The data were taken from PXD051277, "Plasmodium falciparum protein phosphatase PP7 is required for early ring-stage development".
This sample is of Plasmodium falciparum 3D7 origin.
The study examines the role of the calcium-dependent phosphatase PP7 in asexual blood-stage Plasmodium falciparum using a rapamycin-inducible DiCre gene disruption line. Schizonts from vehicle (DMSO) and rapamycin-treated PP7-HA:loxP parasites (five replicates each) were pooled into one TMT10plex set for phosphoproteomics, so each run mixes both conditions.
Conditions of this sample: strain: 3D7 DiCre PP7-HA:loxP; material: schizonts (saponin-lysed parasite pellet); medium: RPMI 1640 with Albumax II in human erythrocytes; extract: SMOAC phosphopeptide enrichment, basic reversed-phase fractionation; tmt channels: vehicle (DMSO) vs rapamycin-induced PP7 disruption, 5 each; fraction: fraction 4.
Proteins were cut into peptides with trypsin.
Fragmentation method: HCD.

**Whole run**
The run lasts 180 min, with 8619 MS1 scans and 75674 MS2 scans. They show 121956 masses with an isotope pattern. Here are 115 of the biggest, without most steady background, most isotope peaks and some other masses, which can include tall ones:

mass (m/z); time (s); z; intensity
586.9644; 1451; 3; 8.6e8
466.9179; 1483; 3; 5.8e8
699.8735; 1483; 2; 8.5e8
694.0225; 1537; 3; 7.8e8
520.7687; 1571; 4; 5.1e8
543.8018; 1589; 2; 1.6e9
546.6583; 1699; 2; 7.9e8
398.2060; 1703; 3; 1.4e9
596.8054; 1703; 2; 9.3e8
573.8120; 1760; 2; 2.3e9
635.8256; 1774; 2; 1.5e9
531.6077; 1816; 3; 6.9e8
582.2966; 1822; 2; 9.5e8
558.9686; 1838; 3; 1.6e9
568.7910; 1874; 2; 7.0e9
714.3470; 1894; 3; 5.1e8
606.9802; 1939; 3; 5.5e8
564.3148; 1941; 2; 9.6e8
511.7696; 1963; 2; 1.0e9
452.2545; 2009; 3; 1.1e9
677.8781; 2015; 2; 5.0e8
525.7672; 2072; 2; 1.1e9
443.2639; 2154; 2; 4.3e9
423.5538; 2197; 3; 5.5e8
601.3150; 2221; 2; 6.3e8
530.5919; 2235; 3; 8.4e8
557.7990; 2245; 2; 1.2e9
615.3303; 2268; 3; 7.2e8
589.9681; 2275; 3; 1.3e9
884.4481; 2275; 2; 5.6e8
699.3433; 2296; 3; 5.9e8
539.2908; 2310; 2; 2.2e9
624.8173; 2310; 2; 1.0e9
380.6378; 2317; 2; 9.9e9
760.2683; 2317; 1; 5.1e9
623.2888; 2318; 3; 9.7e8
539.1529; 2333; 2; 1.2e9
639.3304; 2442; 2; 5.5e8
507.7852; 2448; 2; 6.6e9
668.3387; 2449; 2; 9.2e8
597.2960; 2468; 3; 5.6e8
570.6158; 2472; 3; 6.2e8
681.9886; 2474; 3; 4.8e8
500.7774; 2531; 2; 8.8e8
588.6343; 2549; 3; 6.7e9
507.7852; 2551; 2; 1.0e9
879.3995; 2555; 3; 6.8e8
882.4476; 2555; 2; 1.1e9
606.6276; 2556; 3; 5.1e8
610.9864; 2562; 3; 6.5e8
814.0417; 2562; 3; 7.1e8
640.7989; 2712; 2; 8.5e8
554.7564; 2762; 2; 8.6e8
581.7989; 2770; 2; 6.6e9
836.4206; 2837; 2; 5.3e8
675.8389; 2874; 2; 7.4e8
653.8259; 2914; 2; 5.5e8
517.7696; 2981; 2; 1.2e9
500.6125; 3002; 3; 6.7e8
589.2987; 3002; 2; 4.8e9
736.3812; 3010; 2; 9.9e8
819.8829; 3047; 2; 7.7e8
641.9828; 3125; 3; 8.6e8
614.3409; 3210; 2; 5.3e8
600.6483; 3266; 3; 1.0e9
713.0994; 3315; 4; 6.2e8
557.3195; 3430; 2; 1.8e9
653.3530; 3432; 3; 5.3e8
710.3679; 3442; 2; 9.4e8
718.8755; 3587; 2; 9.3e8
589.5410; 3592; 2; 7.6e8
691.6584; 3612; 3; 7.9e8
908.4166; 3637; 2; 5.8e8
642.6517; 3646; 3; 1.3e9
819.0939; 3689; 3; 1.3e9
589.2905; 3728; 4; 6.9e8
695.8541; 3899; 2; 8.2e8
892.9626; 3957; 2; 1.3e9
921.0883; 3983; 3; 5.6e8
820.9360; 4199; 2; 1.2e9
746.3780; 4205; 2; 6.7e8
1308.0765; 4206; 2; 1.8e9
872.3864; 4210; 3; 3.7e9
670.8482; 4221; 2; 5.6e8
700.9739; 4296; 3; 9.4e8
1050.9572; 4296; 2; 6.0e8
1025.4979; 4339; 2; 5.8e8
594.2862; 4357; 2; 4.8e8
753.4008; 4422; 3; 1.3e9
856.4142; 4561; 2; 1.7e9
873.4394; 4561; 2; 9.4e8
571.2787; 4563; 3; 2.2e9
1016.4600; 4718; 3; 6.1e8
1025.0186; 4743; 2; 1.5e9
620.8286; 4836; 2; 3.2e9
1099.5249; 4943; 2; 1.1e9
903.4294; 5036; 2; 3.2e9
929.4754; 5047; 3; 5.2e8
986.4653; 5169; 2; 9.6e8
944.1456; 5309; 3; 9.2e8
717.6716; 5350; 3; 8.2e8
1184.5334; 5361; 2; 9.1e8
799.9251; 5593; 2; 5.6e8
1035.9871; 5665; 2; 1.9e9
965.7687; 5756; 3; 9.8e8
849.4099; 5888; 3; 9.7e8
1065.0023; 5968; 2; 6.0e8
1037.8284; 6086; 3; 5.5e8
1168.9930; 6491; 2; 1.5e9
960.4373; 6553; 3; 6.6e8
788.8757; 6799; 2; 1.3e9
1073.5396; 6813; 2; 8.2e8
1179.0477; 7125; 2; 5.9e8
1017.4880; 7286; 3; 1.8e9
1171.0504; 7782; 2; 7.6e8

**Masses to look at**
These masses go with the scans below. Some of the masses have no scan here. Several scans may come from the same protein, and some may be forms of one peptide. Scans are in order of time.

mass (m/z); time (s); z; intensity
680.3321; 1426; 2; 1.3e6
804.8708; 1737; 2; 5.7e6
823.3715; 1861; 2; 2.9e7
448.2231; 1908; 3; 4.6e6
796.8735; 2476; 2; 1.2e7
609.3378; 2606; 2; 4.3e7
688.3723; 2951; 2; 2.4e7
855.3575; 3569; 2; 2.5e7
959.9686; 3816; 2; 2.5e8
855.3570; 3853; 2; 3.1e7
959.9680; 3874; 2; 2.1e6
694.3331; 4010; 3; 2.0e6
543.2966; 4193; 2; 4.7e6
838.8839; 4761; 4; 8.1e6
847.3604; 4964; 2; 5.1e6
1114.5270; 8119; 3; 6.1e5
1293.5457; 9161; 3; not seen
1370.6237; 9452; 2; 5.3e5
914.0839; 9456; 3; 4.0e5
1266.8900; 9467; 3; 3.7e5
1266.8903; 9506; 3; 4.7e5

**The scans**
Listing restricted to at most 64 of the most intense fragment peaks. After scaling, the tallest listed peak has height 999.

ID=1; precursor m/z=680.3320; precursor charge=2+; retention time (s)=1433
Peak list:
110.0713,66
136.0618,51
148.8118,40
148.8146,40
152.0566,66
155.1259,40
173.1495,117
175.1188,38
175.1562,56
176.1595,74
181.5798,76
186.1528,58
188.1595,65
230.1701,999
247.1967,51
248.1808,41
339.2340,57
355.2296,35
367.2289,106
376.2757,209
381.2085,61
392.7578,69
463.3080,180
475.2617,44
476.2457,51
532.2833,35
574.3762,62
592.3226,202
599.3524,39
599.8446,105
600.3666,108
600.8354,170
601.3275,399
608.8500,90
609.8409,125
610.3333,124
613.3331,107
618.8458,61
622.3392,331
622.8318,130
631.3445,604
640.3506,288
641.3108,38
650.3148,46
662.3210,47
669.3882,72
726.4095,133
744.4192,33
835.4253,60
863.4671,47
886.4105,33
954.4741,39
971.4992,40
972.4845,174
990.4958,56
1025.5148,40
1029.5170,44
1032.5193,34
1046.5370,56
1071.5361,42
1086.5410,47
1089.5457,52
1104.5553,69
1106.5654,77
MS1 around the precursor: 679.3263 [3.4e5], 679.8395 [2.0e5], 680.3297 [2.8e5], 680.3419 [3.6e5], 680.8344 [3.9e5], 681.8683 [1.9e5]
What each peak is:
376.28  y(1) +K[TMT6plex]
463.31  y(2) +S
835.43  y(6)
886.41  b(7)-H3PO4
631.34  precursor-H3PO4++
230.17  whole tag
Rank 1: [TMT6plex]-NT[Phospho]DAADSK[TMT6plex] (very weak)
Protein: EMP1 protein (A0A5P1A2P8), if the peptide is right

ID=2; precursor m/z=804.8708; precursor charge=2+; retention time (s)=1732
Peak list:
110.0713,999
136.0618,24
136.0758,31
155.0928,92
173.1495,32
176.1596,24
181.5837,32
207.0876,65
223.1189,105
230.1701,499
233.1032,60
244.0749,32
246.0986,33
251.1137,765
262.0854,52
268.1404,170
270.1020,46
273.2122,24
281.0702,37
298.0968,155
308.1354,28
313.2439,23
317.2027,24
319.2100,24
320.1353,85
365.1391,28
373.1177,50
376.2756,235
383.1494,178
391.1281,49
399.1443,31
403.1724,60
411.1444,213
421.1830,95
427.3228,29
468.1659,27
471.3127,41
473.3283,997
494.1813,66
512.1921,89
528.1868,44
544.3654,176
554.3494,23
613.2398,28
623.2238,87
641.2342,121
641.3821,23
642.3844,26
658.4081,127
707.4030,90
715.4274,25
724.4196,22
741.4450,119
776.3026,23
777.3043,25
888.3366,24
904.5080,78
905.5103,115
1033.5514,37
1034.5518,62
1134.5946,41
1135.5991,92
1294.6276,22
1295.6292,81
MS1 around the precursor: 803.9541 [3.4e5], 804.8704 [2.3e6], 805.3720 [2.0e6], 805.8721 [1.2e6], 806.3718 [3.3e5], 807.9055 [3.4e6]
What each peak is:
376.28  y(1) +K[TMT6plex]
473.33  y(2) +P
544.37  y(3) +A
658.41  y(4) +N
251.11  b(2) +[Acetyl]-AH
411.14  b(3) +C[Carbamidomethyl]
512.19  b(4) +T
641.23  b(5) +E
641.38  y(4)-NH3
741.45  y(5)-CH4SO
904.51  y(6)-CH4SO
1033.55  y(7)-CH4SO
1134.59  y(8)-CH4SO
1294.63  y(9)-CH4SO
233.10  b(2)-H2O
494.18  b(4)-H2O
623.22  b(5)-H2O
223.12  a(2)
383.15  a(3)
613.24  a(5)
244.07  int(C[Carbamidomethyl]T-H2O)
262.09  int(C[Carbamidomethyl]T)
270.10  int(HC[Carbamidomethyl]-CO)
298.10  int(HC[Carbamidomethyl])
373.12  int(C[Carbamidomethyl]TE-H2O)
391.13  int(C[Carbamidomethyl]TE)
399.14  int(HC[Carbamidomethyl]T)
528.19  int(HC[Carbamidomethyl]TE)
110.07  imm(H)
136.08  imm(Y)
230.17  whole tag
Rank 1: [Acetyl]-AHC[Carbamidomethyl]TEYM[Oxidation]NAPK[TMT6plex] (very strong)
Protein: Fructose-bisphosphate aldolase (FBPA, Q7KQL9)

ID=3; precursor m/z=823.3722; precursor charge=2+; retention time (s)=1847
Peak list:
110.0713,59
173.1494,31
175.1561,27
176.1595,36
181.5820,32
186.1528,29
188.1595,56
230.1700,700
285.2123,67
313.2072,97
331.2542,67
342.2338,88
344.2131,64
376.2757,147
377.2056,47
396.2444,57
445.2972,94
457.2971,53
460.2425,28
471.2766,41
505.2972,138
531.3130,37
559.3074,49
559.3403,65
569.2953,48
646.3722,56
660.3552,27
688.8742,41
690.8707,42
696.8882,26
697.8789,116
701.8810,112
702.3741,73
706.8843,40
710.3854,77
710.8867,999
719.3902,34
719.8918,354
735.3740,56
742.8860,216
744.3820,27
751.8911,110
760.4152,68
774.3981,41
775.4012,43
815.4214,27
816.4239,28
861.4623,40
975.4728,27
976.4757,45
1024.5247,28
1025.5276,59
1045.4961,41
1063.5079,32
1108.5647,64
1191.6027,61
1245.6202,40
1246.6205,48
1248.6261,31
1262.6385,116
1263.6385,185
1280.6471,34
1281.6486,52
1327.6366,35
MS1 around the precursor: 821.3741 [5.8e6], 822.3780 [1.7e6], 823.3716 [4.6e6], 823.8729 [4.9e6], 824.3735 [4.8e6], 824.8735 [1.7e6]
What each peak is:
376.28  y(1) +K[TMT6plex]
377.21  b(1) +[TMT6plex]-M[Oxidation]
445.30  y(2)-H3PO4
559.34  y(3)-H3PO4
646.37  y(4)-H3PO4
760.42  y(5)-H3PO4
861.46  y(6)-H3PO4
1024.52  y(7)-H3PO4
460.24  b(2)-CH4SO
774.40  precursor-H3PO4++
230.17  whole tag
Rank 1: [TMT6plex]-M[Oxidation]M[Oxidation]YTNSNS[Phospho]K[TMT6plex] (strong)
Protein: Uncharacterized protein (PF3D7_1308000, C0H5A5)

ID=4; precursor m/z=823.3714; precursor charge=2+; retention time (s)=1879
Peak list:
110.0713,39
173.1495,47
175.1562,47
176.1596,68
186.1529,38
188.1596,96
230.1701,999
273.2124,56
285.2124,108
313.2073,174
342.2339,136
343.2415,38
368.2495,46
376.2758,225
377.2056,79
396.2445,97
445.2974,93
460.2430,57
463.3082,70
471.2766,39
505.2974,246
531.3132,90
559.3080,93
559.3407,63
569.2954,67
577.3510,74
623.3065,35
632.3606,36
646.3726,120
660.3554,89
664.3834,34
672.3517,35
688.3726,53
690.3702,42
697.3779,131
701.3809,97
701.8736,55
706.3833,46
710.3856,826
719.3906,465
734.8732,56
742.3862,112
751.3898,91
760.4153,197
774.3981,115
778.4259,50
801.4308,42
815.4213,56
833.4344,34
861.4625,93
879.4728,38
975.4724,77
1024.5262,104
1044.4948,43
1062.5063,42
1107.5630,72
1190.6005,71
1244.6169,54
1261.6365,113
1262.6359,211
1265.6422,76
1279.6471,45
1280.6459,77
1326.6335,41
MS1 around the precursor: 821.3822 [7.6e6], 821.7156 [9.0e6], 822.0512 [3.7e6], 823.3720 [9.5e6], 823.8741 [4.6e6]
What each peak is:
376.28  y(1) +K[TMT6plex]
463.31  y(2) +S
577.35  y(3) +N
664.38  y(4) +S
778.43  y(5) +N
377.21  b(1) +[TMT6plex]-M[Oxidation]
445.30  y(2)-H2O
559.34  y(3)-H2O
646.37  y(4)-H2O
760.42  y(5)-H2O
861.46  y(6)-H3PO4
1024.53  y(7)-H3PO4
460.24  b(2)-CH4SO
623.31  b(3)-CH4SO
230.17  whole tag
Rank 1: [TMT6plex]-M[Oxidation]M[Oxidation]YT[Phospho]NSNSK[TMT6plex] (weak) or [TMT6plex]-M[Oxidation]M[Oxidation]YTNS[Phospho]NSK[TMT6plex] (weak)
Protein: Uncharacterized protein (PF3D7_1308000, C0H5A5)

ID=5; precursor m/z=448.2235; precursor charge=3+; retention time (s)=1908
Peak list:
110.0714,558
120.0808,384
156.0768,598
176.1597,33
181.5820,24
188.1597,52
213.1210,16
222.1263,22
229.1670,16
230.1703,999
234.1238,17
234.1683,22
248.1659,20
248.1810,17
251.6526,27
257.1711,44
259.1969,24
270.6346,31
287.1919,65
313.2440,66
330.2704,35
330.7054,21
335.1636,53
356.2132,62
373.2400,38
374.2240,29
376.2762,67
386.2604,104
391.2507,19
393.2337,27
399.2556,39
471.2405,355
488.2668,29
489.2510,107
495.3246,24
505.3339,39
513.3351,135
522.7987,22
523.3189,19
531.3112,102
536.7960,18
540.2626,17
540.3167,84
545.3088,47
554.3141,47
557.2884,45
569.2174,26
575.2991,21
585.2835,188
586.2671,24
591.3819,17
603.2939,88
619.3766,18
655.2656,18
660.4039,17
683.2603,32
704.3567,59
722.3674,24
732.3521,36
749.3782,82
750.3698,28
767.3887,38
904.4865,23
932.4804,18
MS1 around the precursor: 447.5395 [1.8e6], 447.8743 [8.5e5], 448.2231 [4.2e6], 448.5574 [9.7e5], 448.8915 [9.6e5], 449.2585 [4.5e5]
What each peak is:
376.28  y(1) +K[TMT6plex]
513.34  y(2) +H
257.17  y(2)++
660.40  y(3) +F
330.71  y(3)++
287.19  b(1) +[TMT6plex]-G
683.26  b(5)
495.32  y(2)-H2O
585.28  b(5)-H3PO4
732.35  b(6)-H3PO4
259.20  a(1)
655.27  a(5)
110.07  imm(H)
120.08  imm(F)
230.17  whole tag
Rank 1: [TMT6plex]-GGS[Phospho]GDFHK[TMT6plex] (moderate) or [TMT6plex]-GGS[Phospho]GDHFK[TMT6plex] (very weak)

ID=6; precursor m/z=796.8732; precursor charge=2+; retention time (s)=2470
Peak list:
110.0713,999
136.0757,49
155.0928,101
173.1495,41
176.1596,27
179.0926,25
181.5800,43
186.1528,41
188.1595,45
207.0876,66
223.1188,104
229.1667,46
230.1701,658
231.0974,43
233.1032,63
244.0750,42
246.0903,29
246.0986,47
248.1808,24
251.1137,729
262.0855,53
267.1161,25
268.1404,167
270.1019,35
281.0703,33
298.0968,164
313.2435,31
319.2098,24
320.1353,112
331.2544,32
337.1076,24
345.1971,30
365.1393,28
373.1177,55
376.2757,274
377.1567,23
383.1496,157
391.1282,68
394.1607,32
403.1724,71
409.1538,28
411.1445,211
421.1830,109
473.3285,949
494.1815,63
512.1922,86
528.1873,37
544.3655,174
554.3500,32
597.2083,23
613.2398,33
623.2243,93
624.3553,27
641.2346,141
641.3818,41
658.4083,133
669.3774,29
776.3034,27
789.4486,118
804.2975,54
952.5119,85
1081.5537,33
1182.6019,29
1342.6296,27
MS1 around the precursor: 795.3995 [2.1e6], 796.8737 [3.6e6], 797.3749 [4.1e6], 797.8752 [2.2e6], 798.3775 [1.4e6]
Against scan 2, the neutral mass is about 16.00 Da lighter. Recurring here: scan 2's b(2), b(3), b(4), b(5), y(1), y(2), y(3) and y(4).
What each peak is:
376.28  y(1) +K[TMT6plex]
473.33  y(2) +P
544.37  y(3) +A
658.41  y(4) +N
789.45  y(5) +M
952.51  y(6) +Y
1081.55  y(7) +E
1182.60  y(8) +T
1342.63  y(9) +C[Carbamidomethyl]
251.11  b(2) +[Acetyl]-AH
411.14  b(3) +C[Carbamidomethyl]
512.19  b(4) +T
641.23  b(5) +E
804.30  b(6) +Y
641.38  y(4)-NH3
233.10  b(2)-H2O
494.18  b(4)-H2O
623.22  b(5)-H2O
223.12  a(2)
383.15  a(3)
613.24  a(5)
776.30  a(6)
231.10  int(TE)
244.08  int(C[Carbamidomethyl]T-H2O)
246.09  int(MN)
262.09  int(C[Carbamidomethyl]T)
270.10  int(HC[Carbamidomethyl]-CO)
298.10  int(HC[Carbamidomethyl])
373.12  int(C[Carbamidomethyl]TE-H2O)
391.13  int(C[Carbamidomethyl]TE)
394.16  int(TEY)
409.15  int(YMN)
528.19  int(HC[Carbamidomethyl]TE)
110.07  imm(H)
136.08  imm(Y)
230.17  whole tag
Rank 1: [Acetyl]-AHC[Carbamidomethyl]TEYMNAPK[TMT6plex] (very strong)
Protein: Fructose-bisphosphate aldolase (FBPA, Q7KQL9)

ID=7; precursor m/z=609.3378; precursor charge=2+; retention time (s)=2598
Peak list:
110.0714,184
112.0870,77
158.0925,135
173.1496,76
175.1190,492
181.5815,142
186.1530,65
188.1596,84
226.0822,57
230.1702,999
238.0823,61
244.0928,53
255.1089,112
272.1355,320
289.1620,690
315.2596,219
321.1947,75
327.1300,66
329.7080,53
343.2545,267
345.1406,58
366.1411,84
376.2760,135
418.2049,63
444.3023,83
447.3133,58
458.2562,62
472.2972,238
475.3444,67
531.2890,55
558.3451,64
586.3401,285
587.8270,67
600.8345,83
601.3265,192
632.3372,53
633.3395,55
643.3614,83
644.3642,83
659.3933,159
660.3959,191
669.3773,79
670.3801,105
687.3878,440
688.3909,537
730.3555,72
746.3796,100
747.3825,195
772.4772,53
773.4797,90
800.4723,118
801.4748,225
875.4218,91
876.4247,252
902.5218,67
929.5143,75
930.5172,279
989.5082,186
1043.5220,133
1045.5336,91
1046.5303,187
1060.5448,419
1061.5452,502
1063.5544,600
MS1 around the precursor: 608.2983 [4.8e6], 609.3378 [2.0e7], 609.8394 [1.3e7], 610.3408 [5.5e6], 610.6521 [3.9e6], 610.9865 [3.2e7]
What each peak is:
175.12  y(1) +R
289.16  y(2) +N
418.20  y(3) +E
531.29  y(4) +I
632.34  y(5) +T
746.38  y(6) +N
875.42  y(7) +E
343.25  b(1) +[TMT6plex]-L
472.30  b(2) +E
586.34  b(3) +N
687.39  b(4) +T
800.47  b(5) +I
929.51  b(6) +E
158.09  y(1)-NH3
272.14  y(2)-NH3
669.38  b(4)-H2O
315.26  a(1)
444.30  a(2)
558.35  a(3)
659.39  a(4)
772.48  a(5)
327.13  int(ENT-H2O)
345.14  int(ENT)
112.09  imm(R-NH3)
230.17  whole tag
Rank 1: [TMT6plex]-LENTIENR (very strong)
Protein: Fructose-bisphosphate aldolase (FBPA, Q7KQL9)

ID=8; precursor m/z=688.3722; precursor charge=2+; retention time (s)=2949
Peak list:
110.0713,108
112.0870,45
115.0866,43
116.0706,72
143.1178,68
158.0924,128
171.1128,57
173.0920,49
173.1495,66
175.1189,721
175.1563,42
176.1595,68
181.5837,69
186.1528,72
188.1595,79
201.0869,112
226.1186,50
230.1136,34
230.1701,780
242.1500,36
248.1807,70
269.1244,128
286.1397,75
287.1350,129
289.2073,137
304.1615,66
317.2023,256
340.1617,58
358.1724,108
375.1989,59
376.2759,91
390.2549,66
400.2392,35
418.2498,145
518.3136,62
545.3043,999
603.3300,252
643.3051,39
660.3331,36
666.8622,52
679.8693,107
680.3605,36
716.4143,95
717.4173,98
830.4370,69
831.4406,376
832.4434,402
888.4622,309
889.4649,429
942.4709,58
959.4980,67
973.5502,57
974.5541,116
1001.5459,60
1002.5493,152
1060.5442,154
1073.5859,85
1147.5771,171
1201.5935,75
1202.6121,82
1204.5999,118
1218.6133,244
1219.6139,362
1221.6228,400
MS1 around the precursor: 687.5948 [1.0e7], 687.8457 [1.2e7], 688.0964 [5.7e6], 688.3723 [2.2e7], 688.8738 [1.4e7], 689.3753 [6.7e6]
What each peak is:
175.12  y(1) +R
304.16  y(2) +E
375.20  y(3) +A
545.30  y(5) +GL
660.33  y(6) +D
830.44  y(8) +GL
317.20  b(1) +[TMT6plex]-S
418.25  b(2) +T
603.33  b(4) +QG
716.41  b(5) +L
831.44  b(6) +D
888.46  b(7) +G
1001.55  b(8) +L
158.09  y(1)-NH3
287.14  y(2)-NH3
358.17  y(3)-NH3
643.31  y(6)-NH3
400.24  b(2)-H2O
289.21  a(1)
390.25  a(2)
518.31  a(3)
973.55  a(8)
143.12  int(GL-CO)
171.11  int(GL)
173.09  int(AE-CO)
201.09  int(AE)
230.11  int(TQ)
242.15  int(GLA)
286.14  int(GLD)
112.09  imm(R-NH3)
230.17  whole tag
832.44  b(6) iso1
Rank 1: [TMT6plex]-STQGLDGLAER (very strong)
Protein: Fructose-bisphosphate aldolase (FBPA, Q7KQL9)

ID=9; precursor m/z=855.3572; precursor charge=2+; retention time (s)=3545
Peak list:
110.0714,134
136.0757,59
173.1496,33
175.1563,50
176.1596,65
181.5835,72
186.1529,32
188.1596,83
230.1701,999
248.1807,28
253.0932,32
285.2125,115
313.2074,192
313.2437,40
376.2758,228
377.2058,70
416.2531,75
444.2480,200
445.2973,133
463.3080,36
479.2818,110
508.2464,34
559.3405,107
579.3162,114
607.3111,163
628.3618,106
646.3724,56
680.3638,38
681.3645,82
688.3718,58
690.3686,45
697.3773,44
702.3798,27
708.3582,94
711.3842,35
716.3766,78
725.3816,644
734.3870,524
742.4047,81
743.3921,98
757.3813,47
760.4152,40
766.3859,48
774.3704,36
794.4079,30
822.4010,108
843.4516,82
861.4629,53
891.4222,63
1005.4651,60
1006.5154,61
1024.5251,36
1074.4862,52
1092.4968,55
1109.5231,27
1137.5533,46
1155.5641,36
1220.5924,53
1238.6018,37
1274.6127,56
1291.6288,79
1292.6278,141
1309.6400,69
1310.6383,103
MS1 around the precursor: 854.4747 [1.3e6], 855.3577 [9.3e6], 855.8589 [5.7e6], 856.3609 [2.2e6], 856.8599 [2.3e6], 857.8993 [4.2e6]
What each peak is:
376.28  y(1) +K[TMT6plex]
377.21  b(1) +[TMT6plex]-M[Oxidation]
508.25  b(2) +M
445.30  y(2)-H3PO4
559.34  y(3)-H3PO4
646.37  y(4)-H3PO4
760.42  y(5)-H3PO4
861.46  y(6)-H3PO4
444.25  b(2)-CH4SO
136.08  imm(Y)
230.17  whole tag
Rank 1: [TMT6plex]-M[Oxidation]MY[Phospho]TNSNS[Phospho]K[TMT6plex] (moderate) or [TMT6plex]-M[Oxidation]MY[Phospho]TNS[Phospho]NSK[TMT6plex] (very weak)
Protein: Uncharacterized protein (PF3D7_1308000, C0H5A5)

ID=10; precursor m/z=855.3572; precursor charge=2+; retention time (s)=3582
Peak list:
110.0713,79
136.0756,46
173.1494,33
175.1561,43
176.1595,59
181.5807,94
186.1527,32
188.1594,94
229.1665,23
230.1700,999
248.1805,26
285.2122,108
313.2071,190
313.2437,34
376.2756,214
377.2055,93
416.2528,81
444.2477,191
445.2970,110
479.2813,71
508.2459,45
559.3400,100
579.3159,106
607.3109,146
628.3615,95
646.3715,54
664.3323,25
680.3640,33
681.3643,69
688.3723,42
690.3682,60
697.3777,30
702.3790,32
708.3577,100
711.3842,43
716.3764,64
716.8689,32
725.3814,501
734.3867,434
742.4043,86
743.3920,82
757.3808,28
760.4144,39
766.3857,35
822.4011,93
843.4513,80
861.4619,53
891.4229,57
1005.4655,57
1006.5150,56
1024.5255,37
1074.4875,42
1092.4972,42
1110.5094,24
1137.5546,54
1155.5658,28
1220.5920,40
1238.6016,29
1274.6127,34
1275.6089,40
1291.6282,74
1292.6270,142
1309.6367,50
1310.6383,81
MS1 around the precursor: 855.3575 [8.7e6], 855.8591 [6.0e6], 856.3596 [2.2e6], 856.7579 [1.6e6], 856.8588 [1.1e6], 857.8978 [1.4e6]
What each peak is:
376.28  y(1) +K[TMT6plex]
377.21  b(1) +[TMT6plex]-M[Oxidation]
508.25  b(2) +M
445.30  y(2)-H3PO4
559.34  y(3)-H3PO4
646.37  y(4)-H3PO4
760.41  y(5)-H3PO4
861.46  y(6)-H3PO4
444.25  b(2)-CH4SO
136.08  imm(Y)
230.17  whole tag
Rank 1: [TMT6plex]-M[Oxidation]MY[Phospho]TNSNS[Phospho]K[TMT6plex] (strong)
Protein: Uncharacterized protein (PF3D7_1308000, C0H5A5)

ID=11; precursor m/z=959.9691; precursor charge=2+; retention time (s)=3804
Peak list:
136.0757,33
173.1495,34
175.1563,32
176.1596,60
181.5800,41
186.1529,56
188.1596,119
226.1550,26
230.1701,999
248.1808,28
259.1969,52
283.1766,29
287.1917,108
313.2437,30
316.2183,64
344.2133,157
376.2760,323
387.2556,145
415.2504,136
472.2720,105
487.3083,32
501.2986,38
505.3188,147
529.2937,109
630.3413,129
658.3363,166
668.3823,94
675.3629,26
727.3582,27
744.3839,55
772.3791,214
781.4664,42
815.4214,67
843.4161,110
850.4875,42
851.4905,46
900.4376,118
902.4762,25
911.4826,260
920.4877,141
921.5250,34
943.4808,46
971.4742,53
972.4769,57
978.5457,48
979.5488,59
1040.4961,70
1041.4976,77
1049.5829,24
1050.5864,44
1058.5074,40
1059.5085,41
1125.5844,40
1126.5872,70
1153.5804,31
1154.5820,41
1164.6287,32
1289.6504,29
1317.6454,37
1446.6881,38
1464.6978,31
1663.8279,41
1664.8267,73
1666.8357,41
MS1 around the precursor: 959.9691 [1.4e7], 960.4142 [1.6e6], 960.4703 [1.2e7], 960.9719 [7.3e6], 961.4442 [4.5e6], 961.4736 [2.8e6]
What each peak is:
376.28  y(1) +K[TMT6plex]
505.32  y(2) +E
668.38  y(3) +Y
781.47  y(4) +L
287.19  b(1) +[TMT6plex]-G
344.21  b(2) +G
415.25  b(3) +A
472.27  b(4) +G
529.29  b(5) +G
658.34  b(6) +E
772.38  b(7) +N
843.42  b(8) +A
900.44  b(9) +G
971.47  b(10) +A
487.31  y(2)-H2O
850.49  y(5)-H3PO4
921.53  y(6)-H3PO4
978.55  y(7)-H3PO4
1058.51  y(7)-H2O
1049.58  y(8)-H3PO4
1040.50  b(11)-H3PO4
1153.58  b(12)-H3PO4
259.20  a(1)
316.22  a(2)
387.26  a(3)
501.30  a(5)
630.34  a(6)
744.38  a(7)
815.42  a(8)
943.48  a(10)
136.08  imm(Y)
230.17  whole tag
851.49  y(5)-H3PO4 iso1
972.48  b(10) iso1
979.55  y(7)-H3PO4 iso1
1041.50  b(11)-H3PO4 iso1
1059.51  y(7)-H2O iso1
1154.58  b(12)-H3PO4 iso1
Rank 1: [TMT6plex]-GGAGGENAGAS[Phospho]LYEK[TMT6plex] (very strong)
Protein: Fructose-bisphosphate aldolase (FBPA, Q7KQL9)

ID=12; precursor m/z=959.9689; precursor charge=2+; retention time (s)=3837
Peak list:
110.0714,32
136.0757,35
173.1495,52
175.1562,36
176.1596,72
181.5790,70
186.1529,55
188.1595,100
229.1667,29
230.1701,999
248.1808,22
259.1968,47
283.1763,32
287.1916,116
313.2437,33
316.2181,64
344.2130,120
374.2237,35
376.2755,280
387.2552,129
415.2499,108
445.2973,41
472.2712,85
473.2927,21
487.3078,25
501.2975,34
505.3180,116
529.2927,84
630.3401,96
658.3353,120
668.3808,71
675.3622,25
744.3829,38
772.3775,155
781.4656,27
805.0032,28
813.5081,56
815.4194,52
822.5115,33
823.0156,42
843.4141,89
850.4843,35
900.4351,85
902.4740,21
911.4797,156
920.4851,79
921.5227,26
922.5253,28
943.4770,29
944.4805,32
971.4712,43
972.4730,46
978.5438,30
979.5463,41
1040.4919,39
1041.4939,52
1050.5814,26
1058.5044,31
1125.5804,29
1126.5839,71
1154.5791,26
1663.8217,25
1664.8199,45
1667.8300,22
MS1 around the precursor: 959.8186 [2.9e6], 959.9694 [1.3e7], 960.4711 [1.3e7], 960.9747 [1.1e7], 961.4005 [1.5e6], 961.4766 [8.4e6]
The same precursor as scan 11. Shared peaks include scan 11's b(7), b(8), b(9), b(10), y(1), y(2), y(3) and y(4).
What each peak is:
376.28  y(1) +K[TMT6plex]
505.32  y(2) +E
668.38  y(3) +Y
781.47  y(4) +L
287.19  b(1) +[TMT6plex]-G
344.21  b(2) +G
415.25  b(3) +A
472.27  b(4) +G
529.29  b(5) +G
658.34  b(6) +E
772.38  b(7) +N
843.41  b(8) +A
900.44  b(9) +G
971.47  b(10) +A
487.31  y(2)-H2O
850.48  y(5)-H3PO4
921.52  y(6)-H3PO4
978.54  y(7)-H3PO4
1058.50  y(7)-H2O
1040.49  b(11)-H3PO4
259.20  a(1)
316.22  a(2)
387.26  a(3)
501.30  a(5)
630.34  a(6)
744.38  a(7)
815.42  a(8)
943.48  a(10)
136.08  imm(Y)
230.17  whole tag
922.53  y(6)-H3PO4 iso1
944.48  a(10) iso1
972.47  b(10) iso1
Rank 1: [TMT6plex]-GGAGGENAGAS[Phospho]LYEK[TMT6plex] (very strong)
Protein: Fructose-bisphosphate aldolase (FBPA, Q7KQL9)

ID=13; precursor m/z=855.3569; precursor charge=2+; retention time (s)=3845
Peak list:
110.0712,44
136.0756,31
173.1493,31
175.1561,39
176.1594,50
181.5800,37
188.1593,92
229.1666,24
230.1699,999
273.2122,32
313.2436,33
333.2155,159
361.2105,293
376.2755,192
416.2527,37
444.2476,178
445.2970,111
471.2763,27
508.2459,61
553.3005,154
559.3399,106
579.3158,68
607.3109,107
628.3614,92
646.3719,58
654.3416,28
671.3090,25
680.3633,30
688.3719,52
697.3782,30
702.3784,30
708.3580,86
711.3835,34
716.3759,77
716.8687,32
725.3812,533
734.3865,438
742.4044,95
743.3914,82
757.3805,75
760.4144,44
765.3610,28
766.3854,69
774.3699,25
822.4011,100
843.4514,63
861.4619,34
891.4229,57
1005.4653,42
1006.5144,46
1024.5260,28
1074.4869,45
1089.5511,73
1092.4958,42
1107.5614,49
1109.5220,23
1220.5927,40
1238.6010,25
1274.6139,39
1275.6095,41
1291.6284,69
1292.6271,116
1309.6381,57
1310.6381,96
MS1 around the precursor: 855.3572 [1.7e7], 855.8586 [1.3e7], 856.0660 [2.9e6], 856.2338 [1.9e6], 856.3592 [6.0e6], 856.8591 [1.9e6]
What each peak is:
376.28  y(1) +K[TMT6plex]
361.21  b(1) +[TMT6plex]-M
508.25  b(2) +M[Oxidation]
671.31  b(3) +Y
445.30  y(2)-H3PO4
559.34  y(3)-H3PO4
646.37  y(4)-H3PO4
760.41  y(5)-H3PO4
444.25  b(2)-CH4SO
607.31  b(3)-CH4SO
333.22  a(1)
136.08  imm(Y)
230.17  whole tag
Rank 1: [TMT6plex]-MM[Oxidation]YT[Phospho]NSNS[Phospho]K[TMT6plex] (moderate) or [TMT6plex]-MM[Oxidation]Y[Phospho]TNSNS[Phospho]K[TMT6plex] (very weak)
Protein: Uncharacterized protein (PF3D7_1308000, C0H5A5)

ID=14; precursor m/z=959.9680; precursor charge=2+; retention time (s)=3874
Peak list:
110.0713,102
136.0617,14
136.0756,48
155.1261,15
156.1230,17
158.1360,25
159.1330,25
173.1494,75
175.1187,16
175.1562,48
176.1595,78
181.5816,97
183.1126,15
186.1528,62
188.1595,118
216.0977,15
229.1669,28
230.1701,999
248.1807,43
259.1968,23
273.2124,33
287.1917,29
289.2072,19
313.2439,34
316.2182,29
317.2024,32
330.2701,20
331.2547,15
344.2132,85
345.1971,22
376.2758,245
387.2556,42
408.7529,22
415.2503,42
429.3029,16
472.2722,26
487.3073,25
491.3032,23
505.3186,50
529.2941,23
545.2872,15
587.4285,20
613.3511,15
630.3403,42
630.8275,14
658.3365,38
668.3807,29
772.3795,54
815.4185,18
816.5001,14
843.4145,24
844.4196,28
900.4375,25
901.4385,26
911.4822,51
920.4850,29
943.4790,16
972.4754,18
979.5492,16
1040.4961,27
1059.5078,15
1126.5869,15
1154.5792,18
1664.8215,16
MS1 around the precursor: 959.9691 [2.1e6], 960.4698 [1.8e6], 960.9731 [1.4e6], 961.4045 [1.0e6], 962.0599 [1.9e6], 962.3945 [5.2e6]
Same precursor as scan 12. Recurring here: that scan's b(5), b(6), b(7), b(8), b(9), y(1), y(2) and y(3).
What each peak is:
376.28  y(1) +K[TMT6plex]
505.32  y(2) +E
668.38  y(3) +Y
287.19  b(1) +[TMT6plex]-G
344.21  b(2) +G
415.25  b(3) +A
472.27  b(4) +G
529.29  b(5) +G
658.34  b(6) +E
772.38  b(7) +N
843.41  b(8) +A
900.44  b(9) +G
487.31  y(2)-H2O
1040.50  b(11)-H3PO4
259.20  a(1)
316.22  a(2)
387.26  a(3)
630.34  a(6)
815.42  a(8)
136.08  imm(Y)
230.17  whole tag
901.44  b(9) iso1
Rank 1: [TMT6plex]-GGAGGENAGAS[Phospho]LYEK[TMT6plex] (very strong)
Protein: Fructose-bisphosphate aldolase (FBPA, Q7KQL9)

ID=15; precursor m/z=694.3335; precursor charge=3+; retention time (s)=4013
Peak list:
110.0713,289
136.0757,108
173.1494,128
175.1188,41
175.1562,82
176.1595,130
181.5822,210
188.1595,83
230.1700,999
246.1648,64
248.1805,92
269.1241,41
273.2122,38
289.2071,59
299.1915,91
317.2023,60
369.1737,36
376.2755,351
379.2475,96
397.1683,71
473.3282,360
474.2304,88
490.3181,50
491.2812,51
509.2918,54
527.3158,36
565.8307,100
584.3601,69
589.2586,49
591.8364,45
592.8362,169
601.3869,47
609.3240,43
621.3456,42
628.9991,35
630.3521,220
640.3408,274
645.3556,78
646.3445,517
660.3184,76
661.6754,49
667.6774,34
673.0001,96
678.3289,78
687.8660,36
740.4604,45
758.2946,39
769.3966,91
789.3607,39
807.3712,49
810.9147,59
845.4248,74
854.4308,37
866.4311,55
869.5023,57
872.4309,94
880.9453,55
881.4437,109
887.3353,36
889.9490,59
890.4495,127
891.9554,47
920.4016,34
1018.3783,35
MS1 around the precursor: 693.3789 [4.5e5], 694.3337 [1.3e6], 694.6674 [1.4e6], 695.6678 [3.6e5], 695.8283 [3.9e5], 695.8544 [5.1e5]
What each peak is:
376.28  y(1) +K[TMT6plex]
473.33  y(2) +P
601.39  y(3) +Q
379.25  y(4)++ +R
565.83  y(7)++ +MIE
630.35  y(8)++ +E
687.87  y(9)++ +D
769.40  y(10)++ +Y
397.17  b(1) +[TMT6plex]-S[Phospho]
584.36  y(3)-NH3
740.46  y(4)-NH3
869.50  y(5)-NH3
621.35  y(8)-H2O++
758.29  b(4)-CH4SO
887.34  b(5)-CH4SO
1018.38  b(6)-CH4SO
369.17  a(1)
661.68  precursor-H3PO4+++
673.00  precursor-CH4SO+++
136.08  imm(Y)
230.17  whole tag
Rank 1: [TMT6plex]-S[Phospho]M[Oxidation]YDEMIERQPK[TMT6plex] (moderate) or [TMT6plex]-SM[Oxidation]Y[Phospho]DEMIERQPK[TMT6plex] (very weak)
Protein: RWD domain-containing protein, putative (PF3D7_0823100, C0H4X2)

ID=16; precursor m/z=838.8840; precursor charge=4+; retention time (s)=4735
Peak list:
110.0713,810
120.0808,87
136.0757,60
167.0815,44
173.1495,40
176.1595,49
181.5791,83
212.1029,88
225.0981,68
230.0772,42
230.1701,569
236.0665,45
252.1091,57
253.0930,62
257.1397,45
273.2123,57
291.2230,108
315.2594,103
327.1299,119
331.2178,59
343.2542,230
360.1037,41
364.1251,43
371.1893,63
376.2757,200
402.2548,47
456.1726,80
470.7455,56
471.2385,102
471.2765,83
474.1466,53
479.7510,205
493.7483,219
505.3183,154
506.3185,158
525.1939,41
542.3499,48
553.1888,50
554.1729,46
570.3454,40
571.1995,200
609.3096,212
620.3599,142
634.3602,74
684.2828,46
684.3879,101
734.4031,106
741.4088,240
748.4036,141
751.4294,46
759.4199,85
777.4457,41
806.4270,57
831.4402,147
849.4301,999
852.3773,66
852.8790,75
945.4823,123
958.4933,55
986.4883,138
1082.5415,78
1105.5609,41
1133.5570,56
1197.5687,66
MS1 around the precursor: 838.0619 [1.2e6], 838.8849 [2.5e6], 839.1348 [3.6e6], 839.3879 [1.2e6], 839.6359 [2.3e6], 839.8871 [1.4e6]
What each peak is:
376.28  y(1) +K[TMT6plex]
505.32  y(2) +E
634.36  y(3) +E
748.40  y(4) +N
343.25  b(1) +[TMT6plex]-I
506.32  b(2) +Y
620.36  b(3) +N
734.40  b(4) +N
849.43  b(5) +D
986.49  b(6) +H
493.75  b(6)++
1133.56  b(7) +F
852.38  b(12)++
831.44  y(5)-H3PO4
945.48  y(6)-H3PO4
1082.54  y(7)-H3PO4
1197.57  y(8)-H3PO4
315.26  a(1)
958.49  a(6)
1105.56  a(7)
212.10  int(PN)
225.10  int(DH-CO)
230.08  int(ND)
252.11  int(HN)
253.09  int(DH)
327.13  int(PND)
360.10  int(DED)
456.17  int(PNDE)
474.15  int(NDED)
571.20  int(PNDED)
684.28  int(PNDEDI)
110.07  imm(H)
120.08  imm(F)
136.08  imm(Y)
230.17  whole tag
852.88  b(12)++ iso1
Rank 1: [TMT6plex]-IYNNDHFPNDEDIQIDHNT[Phospho]NEEK[TMT6plex] (very strong)
Protein: Uncharacterized protein (PF3D7_1308000, C0H5A5)

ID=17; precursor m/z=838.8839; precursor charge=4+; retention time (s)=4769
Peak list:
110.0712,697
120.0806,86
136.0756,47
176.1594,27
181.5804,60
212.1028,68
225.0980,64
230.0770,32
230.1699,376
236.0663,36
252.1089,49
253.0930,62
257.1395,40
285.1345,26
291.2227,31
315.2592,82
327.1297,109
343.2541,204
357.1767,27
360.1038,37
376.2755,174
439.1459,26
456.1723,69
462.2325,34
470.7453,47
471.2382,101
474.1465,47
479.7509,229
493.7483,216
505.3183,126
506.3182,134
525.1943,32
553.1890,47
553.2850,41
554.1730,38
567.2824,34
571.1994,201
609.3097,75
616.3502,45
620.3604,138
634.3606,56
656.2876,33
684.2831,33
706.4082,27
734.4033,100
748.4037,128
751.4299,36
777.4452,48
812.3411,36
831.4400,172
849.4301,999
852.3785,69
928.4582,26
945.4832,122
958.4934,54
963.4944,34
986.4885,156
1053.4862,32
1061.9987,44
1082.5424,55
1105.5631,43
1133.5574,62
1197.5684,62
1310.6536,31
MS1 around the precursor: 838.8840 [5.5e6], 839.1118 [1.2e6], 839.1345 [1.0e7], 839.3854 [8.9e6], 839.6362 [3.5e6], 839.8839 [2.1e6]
The same precursor as scan 16. The peaks in common include that scan's b(6), b(6)++, b(7), b(12)++, y(1), y(2), y(3) and y(4).
What each peak is:
376.28  y(1) +K[TMT6plex]
505.32  y(2) +E
634.36  y(3) +E
748.40  y(4) +N
343.25  b(1) +[TMT6plex]-I
506.32  b(2) +Y
620.36  b(3) +N
734.40  b(4) +N
849.43  b(5) +D
986.49  b(6) +H
493.75  b(6)++
1133.56  b(7) +F
567.28  b(7)++
852.38  b(12)++
616.35  y(3)-H2O
831.44  y(5)-H3PO4
945.48  y(6)-H3PO4
1082.54  y(7)-H3PO4
1197.57  y(8)-H3PO4
1310.65  y(9)-H3PO4
315.26  a(1)
706.41  a(4)
958.49  a(6)
1105.56  a(7)
212.10  int(PN)
225.10  int(DH-CO)
230.08  int(ND)
252.11  int(HN)
253.09  int(DH)
257.14  int(HF-CO)
285.13  int(HF)
327.13  int(PND)
357.18  int(DIQ)
360.10  int(DED)
456.17  int(PNDE)
474.15  int(NDED)
571.20  int(PNDED)
684.28  int(PNDEDI)
110.07  imm(H)
120.08  imm(F)
136.08  imm(Y)
230.17  whole tag
Rank 1: [TMT6plex]-IYNNDHFPNDEDIQIDHNT[Phospho]NEEK[TMT6plex] (very strong)
Protein: Uncharacterized protein (PF3D7_1308000, C0H5A5)

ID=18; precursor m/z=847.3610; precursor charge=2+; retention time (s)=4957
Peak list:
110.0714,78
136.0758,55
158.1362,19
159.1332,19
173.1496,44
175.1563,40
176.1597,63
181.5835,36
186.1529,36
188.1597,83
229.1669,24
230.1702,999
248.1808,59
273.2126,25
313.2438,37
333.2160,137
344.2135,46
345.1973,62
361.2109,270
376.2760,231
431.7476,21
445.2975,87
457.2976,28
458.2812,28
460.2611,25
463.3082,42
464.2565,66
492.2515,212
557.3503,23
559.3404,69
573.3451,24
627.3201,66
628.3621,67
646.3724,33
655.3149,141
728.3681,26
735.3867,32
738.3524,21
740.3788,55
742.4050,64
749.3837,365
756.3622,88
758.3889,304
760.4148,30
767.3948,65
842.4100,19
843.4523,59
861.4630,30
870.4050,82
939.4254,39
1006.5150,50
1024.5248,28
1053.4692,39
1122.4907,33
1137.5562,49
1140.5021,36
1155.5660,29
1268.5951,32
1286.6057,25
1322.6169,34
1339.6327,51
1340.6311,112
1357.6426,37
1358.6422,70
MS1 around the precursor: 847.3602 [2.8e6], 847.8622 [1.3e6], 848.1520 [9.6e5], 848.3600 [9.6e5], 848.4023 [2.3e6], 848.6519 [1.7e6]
Relative to scan 10, the neutral mass is about 15.99 Da lighter. Shared peaks include scan 10's y(1). Moved by the same mass: that scan's b(1) to 361.21, b(2) to 492.25.
What each peak is:
376.28  y(1) +K[TMT6plex]
361.21  b(1) +[TMT6plex]-M
492.25  b(2) +M
655.31  b(3) +Y
756.36  b(4) +T
870.41  b(5) +N
445.30  y(2)-H3PO4
559.34  y(3)-H3PO4
738.35  b(4)-H2O
939.43  b(6)-H3PO4
1053.47  b(7)-H3PO4
333.22  a(1)
464.26  a(2)
627.32  a(3)
728.37  a(4)
842.41  a(5)
136.08  imm(Y)
230.17  whole tag
Rank 1: [TMT6plex]-MMYTNS[Phospho]NS[Phospho]K[TMT6plex] (weak) or [TMT6plex]-MMYT[Phospho]NSNS[Phospho]K[TMT6plex] (weak)
Protein: Uncharacterized protein (PF3D7_1308000, C0H5A5)

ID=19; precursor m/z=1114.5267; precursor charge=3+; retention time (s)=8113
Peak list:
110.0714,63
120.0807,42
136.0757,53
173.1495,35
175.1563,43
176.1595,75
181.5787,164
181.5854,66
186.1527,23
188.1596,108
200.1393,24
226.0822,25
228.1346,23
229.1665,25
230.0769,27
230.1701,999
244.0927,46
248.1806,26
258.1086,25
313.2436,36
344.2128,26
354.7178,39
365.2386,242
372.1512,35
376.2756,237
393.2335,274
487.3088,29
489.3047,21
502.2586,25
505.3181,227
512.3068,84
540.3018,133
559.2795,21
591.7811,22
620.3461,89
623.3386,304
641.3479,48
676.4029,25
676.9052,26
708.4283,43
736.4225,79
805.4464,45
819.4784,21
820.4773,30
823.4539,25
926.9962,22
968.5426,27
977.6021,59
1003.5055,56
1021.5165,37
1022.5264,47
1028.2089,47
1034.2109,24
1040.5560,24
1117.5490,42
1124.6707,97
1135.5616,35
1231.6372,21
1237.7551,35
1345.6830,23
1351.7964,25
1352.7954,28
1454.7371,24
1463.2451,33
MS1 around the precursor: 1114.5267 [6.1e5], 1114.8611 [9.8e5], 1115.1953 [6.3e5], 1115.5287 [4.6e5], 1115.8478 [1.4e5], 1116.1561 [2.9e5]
What each peak is:
376.28  y(1) +K[TMT6plex]
505.32  y(2) +E
620.35  y(3) +D
977.60  y(4) +K[TMT6plex]
489.30  y(4)++
1124.67  y(5) +F
1237.76  y(6) +I
1351.80  y(7) +N
676.40  y(7)++
393.23  b(1) +[TMT6plex]-Y
540.30  b(2) +F
487.31  y(2)-H2O
623.34  b(3)-H3PO4
736.42  b(4)-H3PO4
365.24  a(1)
512.31  a(2)
200.14  int(NI-CO)
226.08  int(NE-H2O)
228.13  int(NI)
230.08  int(DN)
244.09  int(NE)
258.11  int(EQ)
372.15  int(NEQ)
120.08  imm(F)
136.08  imm(Y)
230.17  whole tag
676.91  y(7)++ iso1
1352.80  y(7) iso1
Rank 1: [TMT6plex]-YFT[Phospho]LS[Phospho]M[Oxidation]DNINEQENIFK[TMT6plex]DEK[TMT6plex] (very strong)
Protein: Uncharacterized protein (PF3D7_1308000, C0H5A5)

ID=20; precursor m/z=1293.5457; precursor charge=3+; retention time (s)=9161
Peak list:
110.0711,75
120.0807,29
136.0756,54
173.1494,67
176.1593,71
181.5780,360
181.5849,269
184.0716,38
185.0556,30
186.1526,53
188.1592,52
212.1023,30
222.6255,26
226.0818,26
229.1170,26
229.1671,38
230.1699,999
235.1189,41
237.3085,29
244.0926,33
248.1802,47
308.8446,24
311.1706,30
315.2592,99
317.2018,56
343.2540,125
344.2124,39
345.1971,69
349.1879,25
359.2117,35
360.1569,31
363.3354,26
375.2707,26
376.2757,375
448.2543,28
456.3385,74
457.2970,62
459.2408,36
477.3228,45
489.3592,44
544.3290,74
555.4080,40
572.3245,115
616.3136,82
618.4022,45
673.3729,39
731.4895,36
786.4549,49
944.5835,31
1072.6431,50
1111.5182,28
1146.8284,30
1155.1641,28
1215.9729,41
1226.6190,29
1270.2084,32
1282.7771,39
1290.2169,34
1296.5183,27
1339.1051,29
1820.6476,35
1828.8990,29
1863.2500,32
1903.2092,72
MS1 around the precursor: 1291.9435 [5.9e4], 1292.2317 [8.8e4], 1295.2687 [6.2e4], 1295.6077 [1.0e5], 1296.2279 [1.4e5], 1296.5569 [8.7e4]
What each peak is:
376.28  y(1) +K[TMT6plex]
489.36  y(2) +L
618.40  y(3) +E
731.49  y(4) +L
343.25  b(1) +[TMT6plex]-I
457.30  b(2) +N
572.32  b(3) +D
315.26  a(1)
544.33  a(3)
136.08  imm(Y)
230.17  whole tag
Rank 1: [TMT6plex]-INDS[Phospho]DNS[Phospho]S[Phospho]DDS[Phospho]EK[TMT6plex]DLDNYENVLELK[TMT6plex] (very weak) or [TMT6plex]-INDS[Phospho]DNSS[Phospho]DDS[Phospho]EK[TMT6plex]DLDNY[Phospho]ENVLELK[TMT6plex] (very weak) or [TMT6plex]-INDS[Phospho]DNS[Phospho]S[Phospho]DDSEK[TMT6plex]DLDNY[Phospho]ENVLELK[TMT6plex] (very weak) or [TMT6plex]-INDS[Phospho]DNS[Phospho]SDDS[Phospho]EK[TMT6plex]DLDNY[Phospho]ENVLELK[TMT6plex] (very weak)
Protein: RWD domain-containing protein, putative (PF3D7_0823100, C0H4X2), if the peptide is right

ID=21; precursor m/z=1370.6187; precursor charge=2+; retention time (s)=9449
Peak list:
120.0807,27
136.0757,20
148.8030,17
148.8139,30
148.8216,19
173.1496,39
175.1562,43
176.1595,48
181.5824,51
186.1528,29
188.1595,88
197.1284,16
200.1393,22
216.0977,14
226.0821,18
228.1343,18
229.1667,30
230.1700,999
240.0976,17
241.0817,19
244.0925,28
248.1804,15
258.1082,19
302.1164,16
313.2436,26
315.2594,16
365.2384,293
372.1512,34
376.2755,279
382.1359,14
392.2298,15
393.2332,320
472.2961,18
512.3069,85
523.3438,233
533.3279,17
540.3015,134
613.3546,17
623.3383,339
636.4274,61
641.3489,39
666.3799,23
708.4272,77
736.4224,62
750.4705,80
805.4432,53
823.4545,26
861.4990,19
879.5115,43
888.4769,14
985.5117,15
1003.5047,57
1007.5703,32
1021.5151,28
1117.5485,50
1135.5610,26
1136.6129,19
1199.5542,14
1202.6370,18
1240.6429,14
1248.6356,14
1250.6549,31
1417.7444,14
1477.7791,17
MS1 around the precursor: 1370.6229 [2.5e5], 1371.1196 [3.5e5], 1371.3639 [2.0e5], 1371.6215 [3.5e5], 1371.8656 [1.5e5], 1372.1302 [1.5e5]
Relative to scan 19, the neutral mass is about 601.34 Da lighter. Shared peaks include scan 19's b(1), b(2) and y(1). Shifted by that mass: that scan's y(5) to 523.34 (y(2) here), y(6) to 636.43 (y(3) here), y(7) to 750.47 (y(4) here).
What each peak is:
376.28  y(1) +K[TMT6plex]
523.34  y(2) +F
636.43  y(3) +I
750.47  y(4) +N
879.51  y(5) +E
1007.57  y(6) +Q
1136.61  y(7) +E
1250.65  y(8) +N
1477.78  y(10) +NI
393.23  b(1) +[TMT6plex]-Y
540.30  b(2) +F
861.50  y(5)-H2O
623.34  b(3)-H3PO4
736.42  b(4)-H3PO4
365.24  a(1)
512.31  a(2)
200.14  int(NI-CO)
216.10  int(NE-CO)
226.08  int(NE-H2O)
228.13  int(NI)
240.10  int(EQ-H2O)
244.09  int(NE)
258.11  int(EQ)
372.15  int(NEQ)
120.08  imm(F)
136.08  imm(Y)
230.17  whole tag
Rank 1: [TMT6plex]-YFT[Phospho]LS[Phospho]M[Oxidation]DNINEQENIFK[TMT6plex] (very strong)
Protein: Uncharacterized protein (PF3D7_1308000, C0H5A5)

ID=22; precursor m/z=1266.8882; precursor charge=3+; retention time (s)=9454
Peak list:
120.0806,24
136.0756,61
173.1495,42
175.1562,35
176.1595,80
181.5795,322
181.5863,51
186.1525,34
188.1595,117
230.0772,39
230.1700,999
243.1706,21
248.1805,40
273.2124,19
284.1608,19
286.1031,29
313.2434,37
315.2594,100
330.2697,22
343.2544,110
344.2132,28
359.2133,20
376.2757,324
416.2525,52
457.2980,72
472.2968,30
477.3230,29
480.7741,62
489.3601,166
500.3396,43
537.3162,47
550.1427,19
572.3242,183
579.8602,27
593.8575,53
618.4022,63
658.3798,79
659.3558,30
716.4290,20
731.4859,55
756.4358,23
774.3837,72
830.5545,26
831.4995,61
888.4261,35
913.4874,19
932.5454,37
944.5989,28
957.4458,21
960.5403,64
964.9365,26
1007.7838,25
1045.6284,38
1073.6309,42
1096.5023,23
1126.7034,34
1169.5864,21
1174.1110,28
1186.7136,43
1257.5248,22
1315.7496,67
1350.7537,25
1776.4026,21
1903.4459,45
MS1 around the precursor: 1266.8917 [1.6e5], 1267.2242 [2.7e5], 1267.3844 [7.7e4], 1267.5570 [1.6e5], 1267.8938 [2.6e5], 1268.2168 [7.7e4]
What each peak is:
376.28  y(1) +K[TMT6plex]
489.36  y(2) +L
618.40  y(3) +E
731.49  y(4) +L
830.55  y(5) +V
944.60  y(6) +N
1073.63  y(7) +E
1350.75  y(9) +NY
343.25  b(1) +[TMT6plex]-I
457.30  b(2) +N
572.32  b(3) +D
659.36  b(4) +S
774.38  b(5) +D
888.43  b(6) +N
957.45  b(7)-H3PO4
315.26  a(1)
136.08  imm(Y)
230.17  whole tag
Rank 1: [TMT6plex]-INDSDNS[Phospho]S[Phospho]DDS[Phospho]EK[TMT6plex]DLDNYENVLELK[TMT6plex] (moderate) or [TMT6plex]-INDSDNS[Phospho]S[Phospho]DDSEK[TMT6plex]DLDNY[Phospho]ENVLELK[TMT6plex] (very weak)
Protein: RWD domain-containing protein, putative (PF3D7_0823100, C0H4X2)

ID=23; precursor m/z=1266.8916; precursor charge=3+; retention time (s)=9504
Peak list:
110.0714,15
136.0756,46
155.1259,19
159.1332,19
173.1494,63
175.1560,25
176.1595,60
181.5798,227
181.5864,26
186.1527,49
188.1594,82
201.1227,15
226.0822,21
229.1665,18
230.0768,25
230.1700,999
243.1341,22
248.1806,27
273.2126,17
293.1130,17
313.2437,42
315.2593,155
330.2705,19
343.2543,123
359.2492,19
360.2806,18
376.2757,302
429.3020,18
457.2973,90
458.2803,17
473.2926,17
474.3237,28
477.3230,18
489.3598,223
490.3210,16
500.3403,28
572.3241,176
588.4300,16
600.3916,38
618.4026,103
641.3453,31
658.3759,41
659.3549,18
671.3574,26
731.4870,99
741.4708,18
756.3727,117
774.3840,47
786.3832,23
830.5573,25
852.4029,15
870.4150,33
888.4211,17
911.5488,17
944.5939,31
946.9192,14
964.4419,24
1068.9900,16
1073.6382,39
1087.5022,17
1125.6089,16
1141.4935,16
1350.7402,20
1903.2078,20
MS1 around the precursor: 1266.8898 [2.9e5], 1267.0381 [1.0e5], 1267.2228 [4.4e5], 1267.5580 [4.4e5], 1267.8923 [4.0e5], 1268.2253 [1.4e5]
What each peak is:
376.28  y(1) +K[TMT6plex]
489.36  y(2) +L
618.40  y(3) +E
731.49  y(4) +L
830.56  y(5) +V
944.59  y(6) +N
1073.64  y(7) +E
1350.74  y(9) +NY
343.25  b(1) +[TMT6plex]-I
457.30  b(2) +N
572.32  b(3) +D
659.35  b(4) +S
774.38  b(5) +D
888.42  b(6) +N
359.25  y(1)-NH3
600.39  y(3)-H2O
641.35  b(4)-H2O
756.37  b(5)-H2O
870.42  b(6)-H2O
315.26  a(1)
429.30  a(2)
230.08  int(ND)
243.13  int(LE)
293.11  int(YE)
473.29  int(K[TMT6plex]D)
136.08  imm(Y)
230.17  whole tag
Rank 1: [TMT6plex]-INDSDNS[Phospho]S[Phospho]DDS[Phospho]EK[TMT6plex]DLDNYENVLELK[TMT6plex] (moderate)
Protein: RWD domain-containing protein, putative (PF3D7_0823100, C0H4X2), if the peptide is right

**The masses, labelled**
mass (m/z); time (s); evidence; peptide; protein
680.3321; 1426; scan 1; [TMT6plex]-NT[Phospho]DAADSK[TMT6plex] (only a guess); EMP1 protein (A0A5P1A2P8), if the peptide is right
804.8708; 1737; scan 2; [Acetyl]-AHC[Carbamidomethyl]TEYM[Oxidation]NAPK[TMT6plex]; FBPA
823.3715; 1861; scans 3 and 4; [TMT6plex]-M[Oxidation]M[Oxidation]YTNSNS[Phospho]K[TMT6plex]; Uncharacterized protein (C0H5A5)
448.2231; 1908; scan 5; [TMT6plex]-GGS[Phospho]GDFHK[TMT6plex] (uncertain); -
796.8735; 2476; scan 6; [Acetyl]-AHC[Carbamidomethyl]TEYMNAPK[TMT6plex]; FBPA
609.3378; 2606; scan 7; [TMT6plex]-LENTIENR; FBPA
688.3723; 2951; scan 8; [TMT6plex]-STQGLDGLAER; FBPA
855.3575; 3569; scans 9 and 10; [TMT6plex]-M[Oxidation]MY[Phospho]TNSNS[Phospho]K[TMT6plex]; Uncharacterized protein (C0H5A5)
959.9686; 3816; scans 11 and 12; [TMT6plex]-GGAGGENAGAS[Phospho]LYEK[TMT6plex]; FBPA
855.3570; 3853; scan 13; [TMT6plex]-MM[Oxidation]YT[Phospho]NSNS[Phospho]K[TMT6plex] (site uncertain); Uncharacterized protein (C0H5A5)
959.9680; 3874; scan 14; [TMT6plex]-GGAGGENAGAS[Phospho]LYEK[TMT6plex]; FBPA
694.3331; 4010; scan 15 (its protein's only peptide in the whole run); [TMT6plex]-S[Phospho]M[Oxidation]YDEMIERQPK[TMT6plex] (site uncertain); RWD domain-containing protein, putative (C0H4X2) (rests on one peptide)
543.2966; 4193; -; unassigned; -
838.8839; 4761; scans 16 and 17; [TMT6plex]-IYNNDHFPNDEDIQIDHNT[Phospho]NEEK[TMT6plex]; Uncharacterized protein (C0H5A5)
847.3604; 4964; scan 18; [TMT6plex]-MMYTNS[Phospho]NS[Phospho]K[TMT6plex] (site uncertain); Uncharacterized protein (C0H5A5)
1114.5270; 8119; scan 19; [TMT6plex]-YFT[Phospho]LS[Phospho]M[Oxidation]DNINEQENIFK[TMT6plex]DEK[TMT6plex]; Uncharacterized protein (C0H5A5)
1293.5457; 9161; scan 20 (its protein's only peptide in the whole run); [TMT6plex]-INDS[Phospho]DNS[Phospho]S[Phospho]DDS[Phospho]EK[TMT6plex]DLDNYENVLELK[TMT6plex] (only a guess); RWD domain-containing protein, putative (C0H4X2), if the peptide is right (rests on one peptide)
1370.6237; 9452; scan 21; [TMT6plex]-YFT[Phospho]LS[Phospho]M[Oxidation]DNINEQENIFK[TMT6plex]; Uncharacterized protein (C0H5A5)
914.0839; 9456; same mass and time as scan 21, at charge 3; [TMT6plex]-YFT[Phospho]LS[Phospho]M[Oxidation]DNINEQENIFK[TMT6plex]; Uncharacterized protein (C0H5A5)
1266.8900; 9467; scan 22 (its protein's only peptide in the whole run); [TMT6plex]-INDSDNS[Phospho]S[Phospho]DDS[Phospho]EK[TMT6plex]DLDNYENVLELK[TMT6plex] (site uncertain); RWD domain-containing protein, putative (C0H4X2) (rests on one peptide)
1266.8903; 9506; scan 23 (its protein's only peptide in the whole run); [TMT6plex]-INDSDNS[Phospho]S[Phospho]DDS[Phospho]EK[TMT6plex]DLDNYENVLELK[TMT6plex] (uncertain); RWD domain-containing protein, putative (C0H4X2), if the peptide is right (rests on one peptide)

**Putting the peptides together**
- Scans 2, 6, 7, 8, 11, 12 and 14: 4 peptides of Fructose-bisphosphate aldolase (FBPA, Q7KQL9). These scans cover residues 2-12, 55-62, 129-139 and 351-365 of its 369 residues.
- Scans 3, 4, 9, 10, 13, 16, 17, 18, 19 and 21: 4 peptides of Uncharacterized protein (PF3D7_1308000, C0H5A5). These scans cover residues 206-228, 248-256 and 267-286 of its 830 residues.
- Scans 15 and 22: 2 peptides of RWD domain-containing protein, putative (PF3D7_0823100, C0H4X2). These scans cover residues 114-125 and 129-153 of its 229 residues. Scans 20 and 23 may belong here too.